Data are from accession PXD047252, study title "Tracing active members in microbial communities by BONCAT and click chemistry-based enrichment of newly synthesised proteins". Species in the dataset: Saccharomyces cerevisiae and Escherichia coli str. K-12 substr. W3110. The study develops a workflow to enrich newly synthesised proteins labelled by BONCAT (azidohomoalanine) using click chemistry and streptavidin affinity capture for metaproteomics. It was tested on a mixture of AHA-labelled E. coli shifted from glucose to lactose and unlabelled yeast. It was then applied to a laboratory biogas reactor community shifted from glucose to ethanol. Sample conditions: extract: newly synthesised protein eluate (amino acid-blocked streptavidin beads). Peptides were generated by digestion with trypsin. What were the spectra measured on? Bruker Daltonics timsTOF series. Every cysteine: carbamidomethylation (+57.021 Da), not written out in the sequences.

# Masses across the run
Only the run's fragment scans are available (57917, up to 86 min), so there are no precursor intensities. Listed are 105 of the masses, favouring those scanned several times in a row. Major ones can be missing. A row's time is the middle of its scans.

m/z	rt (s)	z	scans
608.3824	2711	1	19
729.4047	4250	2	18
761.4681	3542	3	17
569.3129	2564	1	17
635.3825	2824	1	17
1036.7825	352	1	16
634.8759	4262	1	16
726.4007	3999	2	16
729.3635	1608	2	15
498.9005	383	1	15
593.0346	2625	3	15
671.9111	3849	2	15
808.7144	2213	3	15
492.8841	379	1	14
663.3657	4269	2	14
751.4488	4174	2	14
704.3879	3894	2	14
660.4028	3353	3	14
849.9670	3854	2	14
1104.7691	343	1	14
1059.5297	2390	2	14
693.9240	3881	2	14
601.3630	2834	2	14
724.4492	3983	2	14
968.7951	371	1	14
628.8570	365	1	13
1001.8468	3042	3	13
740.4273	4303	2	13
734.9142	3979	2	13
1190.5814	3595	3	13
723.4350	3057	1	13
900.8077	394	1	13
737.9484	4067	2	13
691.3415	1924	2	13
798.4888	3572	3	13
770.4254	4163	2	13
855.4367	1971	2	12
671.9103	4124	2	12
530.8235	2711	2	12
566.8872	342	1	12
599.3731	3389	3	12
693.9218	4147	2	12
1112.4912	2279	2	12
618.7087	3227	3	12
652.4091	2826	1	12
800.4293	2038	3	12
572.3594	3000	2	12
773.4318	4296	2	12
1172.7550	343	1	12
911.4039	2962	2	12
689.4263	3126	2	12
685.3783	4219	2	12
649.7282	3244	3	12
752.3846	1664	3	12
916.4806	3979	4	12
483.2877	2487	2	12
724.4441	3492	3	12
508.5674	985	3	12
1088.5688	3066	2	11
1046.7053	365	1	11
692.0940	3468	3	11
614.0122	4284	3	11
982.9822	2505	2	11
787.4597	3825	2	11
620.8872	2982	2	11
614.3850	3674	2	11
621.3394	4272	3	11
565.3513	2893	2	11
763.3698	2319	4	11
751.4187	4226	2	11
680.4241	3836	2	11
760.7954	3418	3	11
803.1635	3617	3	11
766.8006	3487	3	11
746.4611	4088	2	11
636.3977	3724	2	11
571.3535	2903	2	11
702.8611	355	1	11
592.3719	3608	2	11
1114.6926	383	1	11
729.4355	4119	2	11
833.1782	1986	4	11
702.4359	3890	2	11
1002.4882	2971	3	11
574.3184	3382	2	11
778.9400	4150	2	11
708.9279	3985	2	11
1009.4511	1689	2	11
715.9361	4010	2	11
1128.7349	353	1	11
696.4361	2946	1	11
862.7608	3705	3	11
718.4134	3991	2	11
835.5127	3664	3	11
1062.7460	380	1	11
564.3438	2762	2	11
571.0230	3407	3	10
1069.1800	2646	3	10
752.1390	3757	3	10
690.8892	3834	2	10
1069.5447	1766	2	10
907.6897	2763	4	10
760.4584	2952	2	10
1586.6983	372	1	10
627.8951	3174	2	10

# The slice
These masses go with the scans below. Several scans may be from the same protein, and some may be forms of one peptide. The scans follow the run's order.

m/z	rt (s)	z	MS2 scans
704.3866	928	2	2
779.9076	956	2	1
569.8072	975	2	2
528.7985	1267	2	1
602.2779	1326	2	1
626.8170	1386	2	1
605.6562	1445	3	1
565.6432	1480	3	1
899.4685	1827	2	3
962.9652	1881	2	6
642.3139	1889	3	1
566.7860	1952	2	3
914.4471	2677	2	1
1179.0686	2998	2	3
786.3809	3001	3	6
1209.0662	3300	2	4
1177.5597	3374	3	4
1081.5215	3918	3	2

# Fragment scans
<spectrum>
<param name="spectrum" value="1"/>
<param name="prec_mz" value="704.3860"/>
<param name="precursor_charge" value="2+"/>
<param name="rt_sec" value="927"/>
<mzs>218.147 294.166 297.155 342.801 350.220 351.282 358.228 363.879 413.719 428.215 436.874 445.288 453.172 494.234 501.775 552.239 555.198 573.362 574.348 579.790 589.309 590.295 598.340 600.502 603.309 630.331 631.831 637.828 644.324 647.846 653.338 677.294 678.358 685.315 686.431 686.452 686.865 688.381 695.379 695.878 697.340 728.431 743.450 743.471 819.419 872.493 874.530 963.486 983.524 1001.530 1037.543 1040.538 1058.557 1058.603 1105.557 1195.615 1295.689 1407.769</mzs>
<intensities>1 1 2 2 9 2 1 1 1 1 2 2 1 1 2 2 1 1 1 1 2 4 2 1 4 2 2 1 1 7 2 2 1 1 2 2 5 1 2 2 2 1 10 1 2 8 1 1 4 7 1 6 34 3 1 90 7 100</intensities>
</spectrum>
First choice: LVHGEEGLQAAKR 0.99
From: Tyrosine--tRNA ligase (tyrS, P0AGK0)
What each peak is: b3+ 350.220, internal EGLQ 428.215, y4+ 445.288, internal HGEE 453.172, y11-H2O++ 589.309, y12++ 647.846, y6+ 686.431, precursor-H2O++ 695.379, precursor-NH3++ 695.878, y7+ 743.450, y8+ 872.493, b9+ 963.486, y9-H2O+ 983.524, y9+ 1001.530, y10-H2O+ 1040.538, y10+ 1058.557, b11+ 1105.557, y11+ 1195.615, precursor+ 1407.769

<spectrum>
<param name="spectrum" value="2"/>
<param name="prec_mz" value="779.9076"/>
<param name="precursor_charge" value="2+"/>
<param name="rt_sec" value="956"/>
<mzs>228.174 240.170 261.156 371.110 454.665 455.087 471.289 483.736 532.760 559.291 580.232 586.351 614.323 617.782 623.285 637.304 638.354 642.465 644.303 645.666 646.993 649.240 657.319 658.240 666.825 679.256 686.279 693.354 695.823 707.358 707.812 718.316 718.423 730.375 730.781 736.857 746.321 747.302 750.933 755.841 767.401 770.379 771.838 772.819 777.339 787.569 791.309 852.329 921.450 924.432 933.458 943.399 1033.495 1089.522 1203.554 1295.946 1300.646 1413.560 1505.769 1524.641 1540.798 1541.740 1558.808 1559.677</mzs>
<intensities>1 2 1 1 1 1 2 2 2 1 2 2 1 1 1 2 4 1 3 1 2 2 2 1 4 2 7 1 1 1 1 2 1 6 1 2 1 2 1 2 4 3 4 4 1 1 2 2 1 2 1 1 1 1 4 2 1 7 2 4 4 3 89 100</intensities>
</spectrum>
First choice: VKKDGTYETIYNK 0.90
From: Putative ABC transporter arginine-binding protein 2 (artI, P30859)
What each peak is: b2+ 228.174, y2+ 261.156, b4+ 471.289, b10-H2O++ 559.291, y5+ 638.354, y11-H2O++ 657.319, y12++ 730.375, y6+ 767.401, b8+ 921.450, y10+ 1203.554, precursor+ 1558.808

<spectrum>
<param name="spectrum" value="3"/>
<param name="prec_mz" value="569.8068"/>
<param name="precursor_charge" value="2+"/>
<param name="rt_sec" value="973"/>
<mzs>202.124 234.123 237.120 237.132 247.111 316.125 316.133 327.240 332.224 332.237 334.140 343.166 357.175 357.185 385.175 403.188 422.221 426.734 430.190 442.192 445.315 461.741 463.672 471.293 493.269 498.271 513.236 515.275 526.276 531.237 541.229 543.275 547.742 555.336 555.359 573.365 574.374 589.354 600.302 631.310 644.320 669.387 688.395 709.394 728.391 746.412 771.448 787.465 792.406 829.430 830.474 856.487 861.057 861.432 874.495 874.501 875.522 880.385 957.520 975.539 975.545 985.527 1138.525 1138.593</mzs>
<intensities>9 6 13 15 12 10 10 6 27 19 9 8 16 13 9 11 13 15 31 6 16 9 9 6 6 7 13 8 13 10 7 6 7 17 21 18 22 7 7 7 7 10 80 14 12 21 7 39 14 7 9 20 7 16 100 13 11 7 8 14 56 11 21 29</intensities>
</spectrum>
First choice: YTSVDQLKGK 0.99
From: Putative ABC transporter arginine-binding protein 2 (artI, P30859)
What each peak is: a2+ 237.120, b2-H2O+ 247.111, y3+ 332.224, b3-H2O+ 334.140, internal DQL 357.175, internal SVDQ 430.190, y4+ 445.315, y5+ 573.365, y6+ 688.395, y7+ 787.465, y8-H2O+ 856.487, y8+ 874.501, y9-H2O+ 957.520, y9+ 975.545

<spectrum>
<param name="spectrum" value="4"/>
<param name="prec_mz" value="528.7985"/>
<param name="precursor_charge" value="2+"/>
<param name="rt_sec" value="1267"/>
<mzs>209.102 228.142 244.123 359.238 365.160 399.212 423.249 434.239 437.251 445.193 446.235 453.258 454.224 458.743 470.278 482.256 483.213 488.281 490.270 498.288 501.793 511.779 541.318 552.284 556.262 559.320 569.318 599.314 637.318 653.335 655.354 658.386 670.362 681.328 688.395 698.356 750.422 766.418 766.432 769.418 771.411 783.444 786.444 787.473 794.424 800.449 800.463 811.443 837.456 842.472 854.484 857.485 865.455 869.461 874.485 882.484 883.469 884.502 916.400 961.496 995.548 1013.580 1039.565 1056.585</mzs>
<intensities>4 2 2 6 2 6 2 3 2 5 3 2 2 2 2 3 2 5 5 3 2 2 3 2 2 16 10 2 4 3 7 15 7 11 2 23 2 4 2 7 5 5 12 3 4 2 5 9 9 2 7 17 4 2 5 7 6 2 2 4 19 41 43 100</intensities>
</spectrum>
First choice: RQNVLEAAR 0.98
From: L-arabinose isomerase (araA, P58538)
What each peak is: b3+ 399.212, y4+ 446.235, b4+ 498.288, y5-H2O+ 541.318, y5+ 559.320, y6+ 658.386, a7+ 783.444, b7-NH3+ 794.424, b7+ 811.443, a8+ 854.484, b8-NH3+ 865.455, b8+ 882.484, y8-NH3+ 883.469

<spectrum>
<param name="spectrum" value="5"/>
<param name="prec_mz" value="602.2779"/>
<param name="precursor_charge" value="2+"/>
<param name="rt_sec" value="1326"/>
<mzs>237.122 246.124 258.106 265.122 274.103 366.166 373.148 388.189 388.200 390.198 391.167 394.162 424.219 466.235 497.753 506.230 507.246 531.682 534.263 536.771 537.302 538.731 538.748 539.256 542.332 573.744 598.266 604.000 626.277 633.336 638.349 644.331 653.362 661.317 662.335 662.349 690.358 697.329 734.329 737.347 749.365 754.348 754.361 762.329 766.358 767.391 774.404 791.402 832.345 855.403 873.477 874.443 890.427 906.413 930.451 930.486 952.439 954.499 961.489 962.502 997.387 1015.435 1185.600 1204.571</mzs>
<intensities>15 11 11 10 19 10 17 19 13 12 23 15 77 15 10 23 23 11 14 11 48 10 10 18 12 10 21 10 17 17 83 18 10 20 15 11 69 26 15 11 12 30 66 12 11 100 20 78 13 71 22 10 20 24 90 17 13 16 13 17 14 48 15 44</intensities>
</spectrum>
First choice: DGTYETIYNK 0.99
From: Putative ABC transporter arginine-binding protein 2 (artI, P30859)
What each peak is: b3+ 274.103, internal TYE 394.162, y3+ 424.219, y8-H2O++ 507.246, y4+ 537.302, y5+ 638.349, b7-H2O+ 762.329, y6+ 767.391, y7+ 930.451

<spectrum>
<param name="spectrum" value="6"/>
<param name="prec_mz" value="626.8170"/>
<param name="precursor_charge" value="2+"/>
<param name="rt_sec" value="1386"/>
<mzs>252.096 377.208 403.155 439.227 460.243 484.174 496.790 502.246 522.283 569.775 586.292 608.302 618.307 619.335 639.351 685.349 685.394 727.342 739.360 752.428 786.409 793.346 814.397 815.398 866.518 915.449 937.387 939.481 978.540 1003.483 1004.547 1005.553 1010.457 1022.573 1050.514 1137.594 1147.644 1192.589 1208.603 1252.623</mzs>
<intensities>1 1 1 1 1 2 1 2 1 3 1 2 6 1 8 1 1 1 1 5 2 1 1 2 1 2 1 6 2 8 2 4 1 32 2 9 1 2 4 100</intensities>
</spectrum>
First choice: DDNRISITYR 0.99
From: Aldose 1-epimerase (galM, P0A9C3)
What each peak is: y3+ 439.227, b4-NH3+ 484.174, precursor-NH3++ 618.307, y5+ 639.351, y6+ 752.428, a7+ 786.409, b7+ 814.397, b8+ 915.449, y8-H2O+ 1004.547, y8-NH3+ 1005.553, y8+ 1022.573, y9+ 1137.594, precursor+ 1252.623

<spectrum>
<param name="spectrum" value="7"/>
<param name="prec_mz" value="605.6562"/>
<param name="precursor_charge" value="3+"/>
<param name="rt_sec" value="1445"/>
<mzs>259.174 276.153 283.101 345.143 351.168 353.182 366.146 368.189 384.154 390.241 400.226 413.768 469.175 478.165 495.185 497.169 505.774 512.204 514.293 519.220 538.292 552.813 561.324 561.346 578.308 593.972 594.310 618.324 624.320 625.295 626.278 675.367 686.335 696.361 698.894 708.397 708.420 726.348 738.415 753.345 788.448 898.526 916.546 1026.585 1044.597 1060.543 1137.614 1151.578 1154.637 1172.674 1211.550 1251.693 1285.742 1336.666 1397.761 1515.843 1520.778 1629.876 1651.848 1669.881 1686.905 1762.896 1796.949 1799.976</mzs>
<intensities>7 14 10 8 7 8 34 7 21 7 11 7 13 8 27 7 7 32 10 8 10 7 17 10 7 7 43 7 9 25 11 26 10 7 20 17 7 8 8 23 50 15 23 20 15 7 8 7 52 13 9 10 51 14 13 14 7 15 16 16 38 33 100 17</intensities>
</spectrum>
First choice: QGNTELQQKLNTALEK 0.99
From: Putative ABC transporter arginine-binding protein 2 (artI, P30859)
What each peak is: y2+ 276.153, b3-NH3+ 283.101, internal NTE 345.143, b4-NH3+ 384.154, b5-H2O+ 512.204, y9-NH3++ 514.293, y5+ 561.324, b6-H2O+ 625.295, b6-NH3+ 626.278, y6+ 675.367, y12-H2O++ 698.894, b7-H2O+ 753.345, y7+ 788.448, y8-H2O+ 898.526, y8+ 916.546, y9-H2O+ 1026.585, y9+ 1044.597, y10-H2O+ 1154.637, y10+ 1172.674, y11+ 1285.742, y12-NH3+ 1397.761, y13+ 1515.843, y14+ 1629.876, b15-NH3+ 1651.848, y15-NH3+ 1669.881, y15+ 1686.905

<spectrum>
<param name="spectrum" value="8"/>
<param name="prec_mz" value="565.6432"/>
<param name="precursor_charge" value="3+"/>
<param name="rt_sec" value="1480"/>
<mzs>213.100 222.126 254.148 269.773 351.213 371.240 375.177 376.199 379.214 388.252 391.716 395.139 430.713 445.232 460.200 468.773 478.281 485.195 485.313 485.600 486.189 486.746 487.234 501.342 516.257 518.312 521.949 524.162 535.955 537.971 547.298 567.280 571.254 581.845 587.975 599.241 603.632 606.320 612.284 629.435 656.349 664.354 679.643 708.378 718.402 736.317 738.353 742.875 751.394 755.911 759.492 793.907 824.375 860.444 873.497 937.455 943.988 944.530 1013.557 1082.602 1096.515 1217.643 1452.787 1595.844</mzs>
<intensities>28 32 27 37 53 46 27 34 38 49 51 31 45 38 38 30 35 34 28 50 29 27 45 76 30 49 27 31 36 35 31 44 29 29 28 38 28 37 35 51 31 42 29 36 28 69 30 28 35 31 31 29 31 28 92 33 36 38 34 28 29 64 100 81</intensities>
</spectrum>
First choice: VAAHVWSADEKLQLK 0.99
From: Aldose 1-epimerase (galM, P0A9C3)
What each peak is: a4+ 351.213, b7++ 376.199, b4+ 379.214, y3+ 388.252, b5+ 478.281, y4+ 501.342, y5+ 629.435, b6+ 664.354, y12-H2O++ 718.402, b7+ 751.394, y7+ 873.497, b9+ 937.455, y8+ 944.530, y9-H2O+ 1013.557, y10+ 1217.643, y14+ 1595.844

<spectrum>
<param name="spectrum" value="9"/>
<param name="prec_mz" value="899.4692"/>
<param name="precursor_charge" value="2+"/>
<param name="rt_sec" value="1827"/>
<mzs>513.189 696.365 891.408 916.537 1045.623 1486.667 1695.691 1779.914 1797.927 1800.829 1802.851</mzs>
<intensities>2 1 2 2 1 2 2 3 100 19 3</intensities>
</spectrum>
First choice: (pyro)-QGNTELQQKLNTALEK 0.60 or other 0.40
From: Putative ABC transporter arginine-binding protein 2 (artI, P30859), if the peptide is right
What each peak is: b5+ 513.189, y8+ 916.537, precursor+ 1797.927

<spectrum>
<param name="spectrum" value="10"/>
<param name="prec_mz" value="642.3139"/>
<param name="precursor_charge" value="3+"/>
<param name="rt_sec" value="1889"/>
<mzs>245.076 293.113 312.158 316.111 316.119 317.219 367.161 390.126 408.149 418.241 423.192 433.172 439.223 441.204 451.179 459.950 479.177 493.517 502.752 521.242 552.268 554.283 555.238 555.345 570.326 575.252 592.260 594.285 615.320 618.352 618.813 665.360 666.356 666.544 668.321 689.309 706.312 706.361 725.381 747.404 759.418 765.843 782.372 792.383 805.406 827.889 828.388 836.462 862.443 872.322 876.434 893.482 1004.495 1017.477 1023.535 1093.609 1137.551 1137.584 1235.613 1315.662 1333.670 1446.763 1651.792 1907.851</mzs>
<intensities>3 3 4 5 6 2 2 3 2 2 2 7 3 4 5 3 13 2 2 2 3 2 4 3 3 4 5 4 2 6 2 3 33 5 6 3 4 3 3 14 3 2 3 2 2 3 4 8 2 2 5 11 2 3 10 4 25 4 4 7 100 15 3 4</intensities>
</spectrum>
First choice: ADEYLPVDEGGIPHDGLK 0.99
From: Aldose 1-epimerase (galM, P0A9C3)
What each peak is: internal DE 245.076, internal EY 293.113, b3+ 316.111, y3+ 317.219, a4+ 451.179, b4+ 479.177, internal PVDEGG 555.238, b5+ 592.260, y12++ 618.813, y6+ 666.356, b6+ 689.309, y15++ 805.406, y8+ 836.462, y9+ 893.482, y11+ 1137.551, y13-H2O+ 1315.662, y13+ 1333.670, y14+ 1446.763

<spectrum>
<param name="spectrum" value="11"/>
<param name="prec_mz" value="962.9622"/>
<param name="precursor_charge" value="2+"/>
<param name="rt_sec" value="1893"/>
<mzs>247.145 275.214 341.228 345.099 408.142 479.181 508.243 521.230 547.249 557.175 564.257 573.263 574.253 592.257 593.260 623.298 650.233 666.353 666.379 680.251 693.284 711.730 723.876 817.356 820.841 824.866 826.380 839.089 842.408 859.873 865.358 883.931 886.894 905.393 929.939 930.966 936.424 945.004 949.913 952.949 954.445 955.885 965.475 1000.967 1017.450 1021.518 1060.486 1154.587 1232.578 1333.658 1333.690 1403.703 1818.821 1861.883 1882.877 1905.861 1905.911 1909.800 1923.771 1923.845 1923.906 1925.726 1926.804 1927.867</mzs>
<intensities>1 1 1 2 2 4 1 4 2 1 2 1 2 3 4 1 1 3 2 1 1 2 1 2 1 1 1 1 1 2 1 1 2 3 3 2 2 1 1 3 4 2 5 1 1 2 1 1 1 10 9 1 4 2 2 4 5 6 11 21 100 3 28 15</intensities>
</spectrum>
First choice: ADEYLPVDEGGIPHDGLK 0.40 or other 0.60
From: Aldose 1-epimerase (galM, P0A9C3), if the peptide is right
What each peak is: b4+ 479.181, b5-H2O+ 574.253, b5+ 592.257, y6+ 666.353, y14++ 723.876, precursor-NH3++ 954.445, y13+ 1333.690

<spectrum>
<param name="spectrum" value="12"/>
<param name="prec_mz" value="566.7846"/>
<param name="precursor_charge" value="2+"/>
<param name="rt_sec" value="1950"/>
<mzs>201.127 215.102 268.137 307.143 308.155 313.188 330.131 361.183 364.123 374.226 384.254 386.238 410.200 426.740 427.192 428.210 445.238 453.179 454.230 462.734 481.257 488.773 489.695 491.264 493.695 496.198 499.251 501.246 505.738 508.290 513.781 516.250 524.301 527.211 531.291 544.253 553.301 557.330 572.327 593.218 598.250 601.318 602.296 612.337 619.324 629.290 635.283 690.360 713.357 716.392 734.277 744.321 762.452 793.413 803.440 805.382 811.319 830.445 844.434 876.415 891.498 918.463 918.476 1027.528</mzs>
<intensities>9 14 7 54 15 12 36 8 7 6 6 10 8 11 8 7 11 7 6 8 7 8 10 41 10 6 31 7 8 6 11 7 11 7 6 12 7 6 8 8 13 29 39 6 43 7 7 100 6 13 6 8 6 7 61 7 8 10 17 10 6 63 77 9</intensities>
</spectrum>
First choice: DVDLAQALCK 0.99
From: Putative ABC transporter arginine-binding protein 2 (artI, P30859)
What each peak is: b2+ 215.102, y2+ 307.143, internal LAQ 313.188, b3+ 330.131, y4+ 491.264, y5-NH3+ 602.296, y5+ 619.324, y6+ 690.360, b7+ 713.357, y7+ 803.440, y8+ 918.476

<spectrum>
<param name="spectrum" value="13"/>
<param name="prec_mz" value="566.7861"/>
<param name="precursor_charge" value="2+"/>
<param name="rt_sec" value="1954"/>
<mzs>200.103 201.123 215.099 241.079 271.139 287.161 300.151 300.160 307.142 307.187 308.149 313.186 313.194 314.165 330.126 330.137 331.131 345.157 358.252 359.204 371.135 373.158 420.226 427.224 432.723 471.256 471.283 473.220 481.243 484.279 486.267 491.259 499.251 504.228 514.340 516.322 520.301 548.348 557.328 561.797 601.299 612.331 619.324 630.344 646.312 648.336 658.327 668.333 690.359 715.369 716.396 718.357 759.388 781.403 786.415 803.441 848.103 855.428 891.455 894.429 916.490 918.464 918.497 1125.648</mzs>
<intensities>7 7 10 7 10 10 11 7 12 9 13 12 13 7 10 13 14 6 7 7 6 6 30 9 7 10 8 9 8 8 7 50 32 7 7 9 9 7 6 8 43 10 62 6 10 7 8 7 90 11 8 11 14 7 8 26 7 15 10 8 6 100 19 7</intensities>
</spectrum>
The same precursor as scan 12 and at about the same time. The peaks in common include scan 12's b2+, b3+, y2+, y4+, y5+, y6+, y7+ and y8+.
First choice: DVDLAQALCK 0.99
From: Putative ABC transporter arginine-binding protein 2 (artI, P30859)
What each peak is: internal AQ 200.103, b2+ 215.099, internal AQA 271.139, y2+ 307.142, internal LAQ 313.186, b3+ 330.126, internal ALC 345.157, y3+ 420.226, y4+ 491.259, y5+ 619.324, y6+ 690.359, y7-NH3+ 786.415, y7+ 803.441, y8+ 918.464

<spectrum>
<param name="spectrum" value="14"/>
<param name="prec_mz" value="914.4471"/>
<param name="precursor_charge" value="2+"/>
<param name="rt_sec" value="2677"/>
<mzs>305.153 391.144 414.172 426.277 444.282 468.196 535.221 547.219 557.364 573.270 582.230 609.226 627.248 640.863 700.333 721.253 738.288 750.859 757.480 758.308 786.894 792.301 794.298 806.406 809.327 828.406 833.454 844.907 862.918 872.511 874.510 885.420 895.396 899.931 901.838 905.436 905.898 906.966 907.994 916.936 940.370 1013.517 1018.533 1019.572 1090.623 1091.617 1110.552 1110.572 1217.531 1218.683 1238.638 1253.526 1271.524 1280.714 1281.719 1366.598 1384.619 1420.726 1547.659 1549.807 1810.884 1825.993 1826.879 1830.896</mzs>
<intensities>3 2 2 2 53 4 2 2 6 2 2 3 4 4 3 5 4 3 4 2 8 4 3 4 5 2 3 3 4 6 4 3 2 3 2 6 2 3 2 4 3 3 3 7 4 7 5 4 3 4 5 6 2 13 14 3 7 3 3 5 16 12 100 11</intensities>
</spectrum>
First choice: CTFSNQAFDSLIPSLK 0.90
From: Putative ABC transporter arginine-binding protein 2 (artI, P30859)
What each peak is: b3-H2O+ 391.144, y4-H2O+ 426.277, y4+ 444.282, y5+ 557.364, b6-NH3+ 721.253, b6+ 738.288, y7+ 757.480, b7-NH3+ 792.301, b7+ 809.327, y8+ 872.511, precursor-H2O++ 905.436, y9+ 1019.572, y10+ 1090.623, y11+ 1218.683, b11-H2O+ 1253.526, b11+ 1271.524, b12-H2O+ 1366.598, b12+ 1384.619, y14-NH3+ 1549.807

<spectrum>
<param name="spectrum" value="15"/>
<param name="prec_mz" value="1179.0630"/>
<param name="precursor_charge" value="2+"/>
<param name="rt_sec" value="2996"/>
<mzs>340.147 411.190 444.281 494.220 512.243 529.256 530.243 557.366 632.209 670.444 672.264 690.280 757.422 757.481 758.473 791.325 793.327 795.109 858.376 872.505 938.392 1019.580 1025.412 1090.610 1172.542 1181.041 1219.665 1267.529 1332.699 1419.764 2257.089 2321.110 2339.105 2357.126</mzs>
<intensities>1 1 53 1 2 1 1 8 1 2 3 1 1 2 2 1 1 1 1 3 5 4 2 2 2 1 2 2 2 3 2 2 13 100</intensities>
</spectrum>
Against scan 14, the neutral mass is about 529.23 Da heavier. Shared peaks include that scan's y4+, y5+, y7+, y8+, y9+ and y10+. Moved by the same mass: that scan's b6+ to 1267.529 (b11+ here).
First choice: EIDATCTFSNQAFDSLIPSLK 0.99
From: Putative ABC transporter arginine-binding protein 2 (artI, P30859)
What each peak is: b3-H2O+ 340.147, b4-H2O+ 411.190, y4+ 444.281, b5-H2O+ 512.243, b5+ 530.243, y5+ 557.366, y6+ 670.444, b6-H2O+ 672.264, b6+ 690.280, y7+ 757.481, b7+ 791.325, y8+ 872.505, b8+ 938.392, y9+ 1019.580, b9+ 1025.412, y10+ 1090.610, b11+ 1267.529, y12+ 1332.699, y13+ 1419.764, precursor+ 2357.126

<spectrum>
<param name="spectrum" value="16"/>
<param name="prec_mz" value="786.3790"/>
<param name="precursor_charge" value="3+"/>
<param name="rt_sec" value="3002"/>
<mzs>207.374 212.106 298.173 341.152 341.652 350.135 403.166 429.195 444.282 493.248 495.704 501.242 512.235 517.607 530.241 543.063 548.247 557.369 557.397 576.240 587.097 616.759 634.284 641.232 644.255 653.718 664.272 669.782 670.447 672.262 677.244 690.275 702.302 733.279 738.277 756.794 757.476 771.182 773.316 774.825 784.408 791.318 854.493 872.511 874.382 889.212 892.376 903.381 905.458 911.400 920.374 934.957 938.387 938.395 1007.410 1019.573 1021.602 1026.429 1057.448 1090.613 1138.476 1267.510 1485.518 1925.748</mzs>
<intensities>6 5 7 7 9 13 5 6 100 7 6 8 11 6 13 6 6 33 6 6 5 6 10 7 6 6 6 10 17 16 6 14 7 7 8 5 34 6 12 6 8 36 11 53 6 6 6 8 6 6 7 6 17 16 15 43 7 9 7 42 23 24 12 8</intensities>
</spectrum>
Same neutral mass as scan 15, at another charge and at about the same time. Shared peaks include scan 15's b11+, y4+, y5+, y6+, y7+, y8+, y9+ and y10+.
First choice: EIDATCTFSNQAFDSLIPSLK 0.99
From: Putative ABC transporter arginine-binding protein 2 (artI, P30859)
What each peak is: internal IPS 298.173, internal FDS 350.135, b4+ 429.195, y4+ 444.282, b5-H2O+ 512.235, b5+ 530.241, y5+ 557.369, y6+ 670.447, b6-H2O+ 672.262, b6+ 690.275, y7+ 757.476, b7-H2O+ 773.316, b7+ 791.318, y8-H2O+ 854.493, y8+ 872.511, y16-H2O++ 905.458, b8-H2O+ 920.374, b8+ 938.395, b9-H2O+ 1007.410, y9+ 1019.573, y10+ 1090.613, b11+ 1267.510

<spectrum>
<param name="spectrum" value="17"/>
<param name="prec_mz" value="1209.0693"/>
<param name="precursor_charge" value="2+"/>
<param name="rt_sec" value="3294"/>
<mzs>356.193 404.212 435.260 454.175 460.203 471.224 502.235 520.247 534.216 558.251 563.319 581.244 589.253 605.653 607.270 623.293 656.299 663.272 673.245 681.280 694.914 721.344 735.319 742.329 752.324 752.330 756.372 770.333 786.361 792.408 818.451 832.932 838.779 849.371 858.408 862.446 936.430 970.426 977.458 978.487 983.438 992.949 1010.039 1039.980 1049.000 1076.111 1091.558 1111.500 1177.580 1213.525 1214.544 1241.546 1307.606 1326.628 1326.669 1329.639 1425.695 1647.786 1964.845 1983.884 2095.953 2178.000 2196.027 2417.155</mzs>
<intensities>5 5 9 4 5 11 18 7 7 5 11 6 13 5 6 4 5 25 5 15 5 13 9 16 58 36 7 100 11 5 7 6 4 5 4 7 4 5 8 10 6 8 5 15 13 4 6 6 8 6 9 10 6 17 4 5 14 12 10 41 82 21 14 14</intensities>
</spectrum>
First choice: FATEASYPPFESIDANNQIVGF 0.90
From: Putative ABC transporter arginine-binding protein 2 (artI, P30859)
What each peak is: internal NQI 356.193, y4+ 435.260, internal PPFE 471.224, b5-H2O+ 502.235, b5+ 520.247, internal PPFES 558.251, y5+ 563.319, b6-H2O+ 589.253, b6+ 607.270, b7-H2O+ 752.324, b7+ 770.333, b8-H2O+ 849.371, y8+ 862.446, y9+ 977.458, b10+ 1111.500, y11+ 1177.580, y15+ 1647.786, b18-H2O+ 1964.845, b19+ 2095.953, b20-NH3+ 2178.000

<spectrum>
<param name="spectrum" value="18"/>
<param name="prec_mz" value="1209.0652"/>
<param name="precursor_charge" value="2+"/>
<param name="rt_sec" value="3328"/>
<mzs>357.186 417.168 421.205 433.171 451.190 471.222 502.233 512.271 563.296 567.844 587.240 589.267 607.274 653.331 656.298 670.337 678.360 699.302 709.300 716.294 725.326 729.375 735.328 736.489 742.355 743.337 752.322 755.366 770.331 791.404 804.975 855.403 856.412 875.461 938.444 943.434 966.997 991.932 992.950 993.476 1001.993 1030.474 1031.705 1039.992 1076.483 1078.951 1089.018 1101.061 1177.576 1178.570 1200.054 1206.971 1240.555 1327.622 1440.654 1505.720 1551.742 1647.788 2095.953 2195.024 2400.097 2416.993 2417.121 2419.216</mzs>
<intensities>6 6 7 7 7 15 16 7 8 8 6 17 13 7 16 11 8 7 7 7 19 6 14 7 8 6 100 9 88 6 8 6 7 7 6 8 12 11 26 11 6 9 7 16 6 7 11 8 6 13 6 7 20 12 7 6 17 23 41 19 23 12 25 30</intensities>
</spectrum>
The same precursor as scan 17. Recurring here: that scan's b6+, b7+, b19+, y11+ and y15+.
First choice: FATEASYPPFESIDANNQIVGF 0.90
From: Putative ABC transporter arginine-binding protein 2 (artI, P30859)
What each peak is: internal PPFE 471.222, b5-H2O+ 502.233, b6-H2O+ 589.267, b6+ 607.274, b7-H2O+ 752.322, b7+ 770.331, y7+ 791.404, y11+ 1177.576, precursor-H2O++ 1200.054, b11+ 1240.555, b13+ 1440.654, y15+ 1647.788, b19+ 2095.953, b20+ 2195.024, precursor+ 2417.121

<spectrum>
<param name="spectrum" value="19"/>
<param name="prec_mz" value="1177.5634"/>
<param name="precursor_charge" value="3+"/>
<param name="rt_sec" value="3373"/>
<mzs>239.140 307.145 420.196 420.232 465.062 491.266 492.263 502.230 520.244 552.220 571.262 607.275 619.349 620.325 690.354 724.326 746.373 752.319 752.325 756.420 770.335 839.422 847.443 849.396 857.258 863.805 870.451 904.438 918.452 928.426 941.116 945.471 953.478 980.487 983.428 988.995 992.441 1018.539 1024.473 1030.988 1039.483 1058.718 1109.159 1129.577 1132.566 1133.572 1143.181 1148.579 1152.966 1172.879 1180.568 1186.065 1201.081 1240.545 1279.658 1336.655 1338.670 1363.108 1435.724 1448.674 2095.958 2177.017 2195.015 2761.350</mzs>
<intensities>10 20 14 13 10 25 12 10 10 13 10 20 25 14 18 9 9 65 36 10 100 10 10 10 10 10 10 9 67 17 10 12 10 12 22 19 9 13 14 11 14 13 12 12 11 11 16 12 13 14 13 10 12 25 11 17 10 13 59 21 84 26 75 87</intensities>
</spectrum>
Against scan 17, the neutral mass is about 1113.54 Da heavier. Shared peaks include that scan's b5+, b6+, b7+ and b19+. Moved by the same mass: that scan's y15+ to 2761.350 (y25+ here).
First choice: FATEASYPPFESIDANNQIVGFDVDLAQALCK 0.90
From: Putative ABC transporter arginine-binding protein 2 (artI, P30859)
What each peak is: y2+ 307.145, y3+ 420.232, y4+ 491.266, b5-H2O+ 502.230, b5+ 520.244, b6+ 607.275, y6+ 690.354, b7-H2O+ 752.325, b7+ 770.335, y10+ 1132.566, y10+ 13C 1133.572, b11+ 1240.545, y11+ 1279.658, y12+ 1336.655, y13+ 1435.724, b19+ 2095.958, b20-H2O+ 2177.017, b20+ 2195.015, y25+ 2761.350

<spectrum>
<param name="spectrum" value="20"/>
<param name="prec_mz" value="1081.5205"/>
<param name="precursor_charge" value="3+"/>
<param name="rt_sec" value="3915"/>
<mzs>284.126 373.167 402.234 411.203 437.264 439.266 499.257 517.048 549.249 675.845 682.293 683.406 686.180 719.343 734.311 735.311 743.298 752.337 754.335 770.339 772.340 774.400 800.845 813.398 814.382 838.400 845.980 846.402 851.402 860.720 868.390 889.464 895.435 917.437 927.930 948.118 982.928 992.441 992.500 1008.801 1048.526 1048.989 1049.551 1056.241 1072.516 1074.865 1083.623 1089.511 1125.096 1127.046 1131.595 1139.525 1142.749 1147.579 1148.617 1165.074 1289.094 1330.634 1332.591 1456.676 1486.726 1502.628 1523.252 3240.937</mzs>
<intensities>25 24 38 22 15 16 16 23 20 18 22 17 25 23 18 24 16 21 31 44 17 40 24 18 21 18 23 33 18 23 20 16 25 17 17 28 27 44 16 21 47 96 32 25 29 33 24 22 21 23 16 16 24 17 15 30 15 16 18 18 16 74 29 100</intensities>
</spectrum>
Against scan 19, the neutral mass is about 288.13 Da lighter. Shared peaks include that scan's b7+. Moved by the same mass: scan 19's y6+ to 402.234 (y4+ here), y12+ to 1048.526 (y10+ here), y13+ to 1147.579 (y11+ here).
First choice: FATEASYPPFESIDANNQIVGFDVDLAQAL 0.60 or other 0.40
From: Putative ABC transporter arginine-binding protein 2 (artI, P30859), if the peptide is right
What each peak is: y4+ 402.234, b7-H2O+ 752.337, b7+ 770.339, y10+ 1048.526, y11+ 1147.579

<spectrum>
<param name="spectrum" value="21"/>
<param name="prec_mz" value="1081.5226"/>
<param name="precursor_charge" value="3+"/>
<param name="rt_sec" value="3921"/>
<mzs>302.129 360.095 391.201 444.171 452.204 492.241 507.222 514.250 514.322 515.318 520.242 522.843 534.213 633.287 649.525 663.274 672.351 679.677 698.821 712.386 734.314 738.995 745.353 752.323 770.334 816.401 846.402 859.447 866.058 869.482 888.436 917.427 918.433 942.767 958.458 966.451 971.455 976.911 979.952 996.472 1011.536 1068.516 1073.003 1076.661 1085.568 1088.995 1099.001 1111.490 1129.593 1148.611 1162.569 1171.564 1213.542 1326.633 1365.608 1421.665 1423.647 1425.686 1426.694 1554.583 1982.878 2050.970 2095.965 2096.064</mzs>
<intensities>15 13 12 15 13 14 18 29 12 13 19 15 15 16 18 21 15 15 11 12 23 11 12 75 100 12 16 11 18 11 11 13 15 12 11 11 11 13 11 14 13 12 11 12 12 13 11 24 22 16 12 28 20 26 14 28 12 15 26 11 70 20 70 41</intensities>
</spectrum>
Compared with scan 19, the neutral mass is about 288.12 Da lighter. Shared peaks include that scan's b5+, b7+ and b19+.
First choice: FATEASYPPFESIDANNQIVGFDVDLAQAL 0.60 or other 0.40
From: Putative ABC transporter arginine-binding protein 2 (artI, P30859), if the peptide is right
What each peak is: a5+ 492.241, y5+ 515.318, b5+ 520.242, y7-NH3+ 712.386, b7-H2O+ 752.323, b7+ 770.334, y11-H2O+ 1129.593, b18+ 1982.878, b19+ 2095.965

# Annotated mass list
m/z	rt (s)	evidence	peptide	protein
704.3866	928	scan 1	LVHGEEGLQAAKR	tyrS
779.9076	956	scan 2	VKKDGTYETIYNK	artI
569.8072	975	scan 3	YTSVDQLKGK	artI
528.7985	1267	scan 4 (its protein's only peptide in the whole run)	RQNVLEAAR	araA (rests on one peptide)
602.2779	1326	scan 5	DGTYETIYNK	artI
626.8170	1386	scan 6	DDNRISITYR	galM
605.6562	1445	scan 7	QGNTELQQKLNTALEK	artI
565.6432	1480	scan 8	VAAHVWSADEKLQLK	galM
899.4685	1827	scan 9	(pyro)-QGNTELQQKLNTALEK (uncertain)	artI, if the peptide is right
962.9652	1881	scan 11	ADEYLPVDEGGIPHDGLK (only a guess)	galM, if the peptide is right
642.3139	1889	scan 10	ADEYLPVDEGGIPHDGLK	galM
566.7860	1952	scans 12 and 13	DVDLAQALCK	artI
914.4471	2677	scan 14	CTFSNQAFDSLIPSLK	artI
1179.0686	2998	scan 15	EIDATCTFSNQAFDSLIPSLK	artI
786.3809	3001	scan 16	EIDATCTFSNQAFDSLIPSLK	artI
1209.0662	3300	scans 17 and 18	FATEASYPPFESIDANNQIVGF	artI
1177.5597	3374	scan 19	FATEASYPPFESIDANNQIVGFDVDLAQALCK	artI
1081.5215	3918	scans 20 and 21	FATEASYPPFESIDANNQIVGFDVDLAQAL (uncertain)	artI, if the peptide is right

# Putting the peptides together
- Scans 2, 3, 5, 7, 12, 13, 14, 15, 16, 17, 18 and 19: 9 peptides of Putative ABC transporter arginine-binding protein 2 (artI, P30859). These scans cover residues 25-77, 118-127 and 211-239 of its 243 residues. Scans 9, 20 and 21 may belong here too.
- Scans 6, 8 and 10: 3 peptides of Aldose 1-epimerase (galM, P0A9C3). These scans cover residues 152-161, 196-213 and 259-273 of its 346 residues. Scan 11 may belong here too.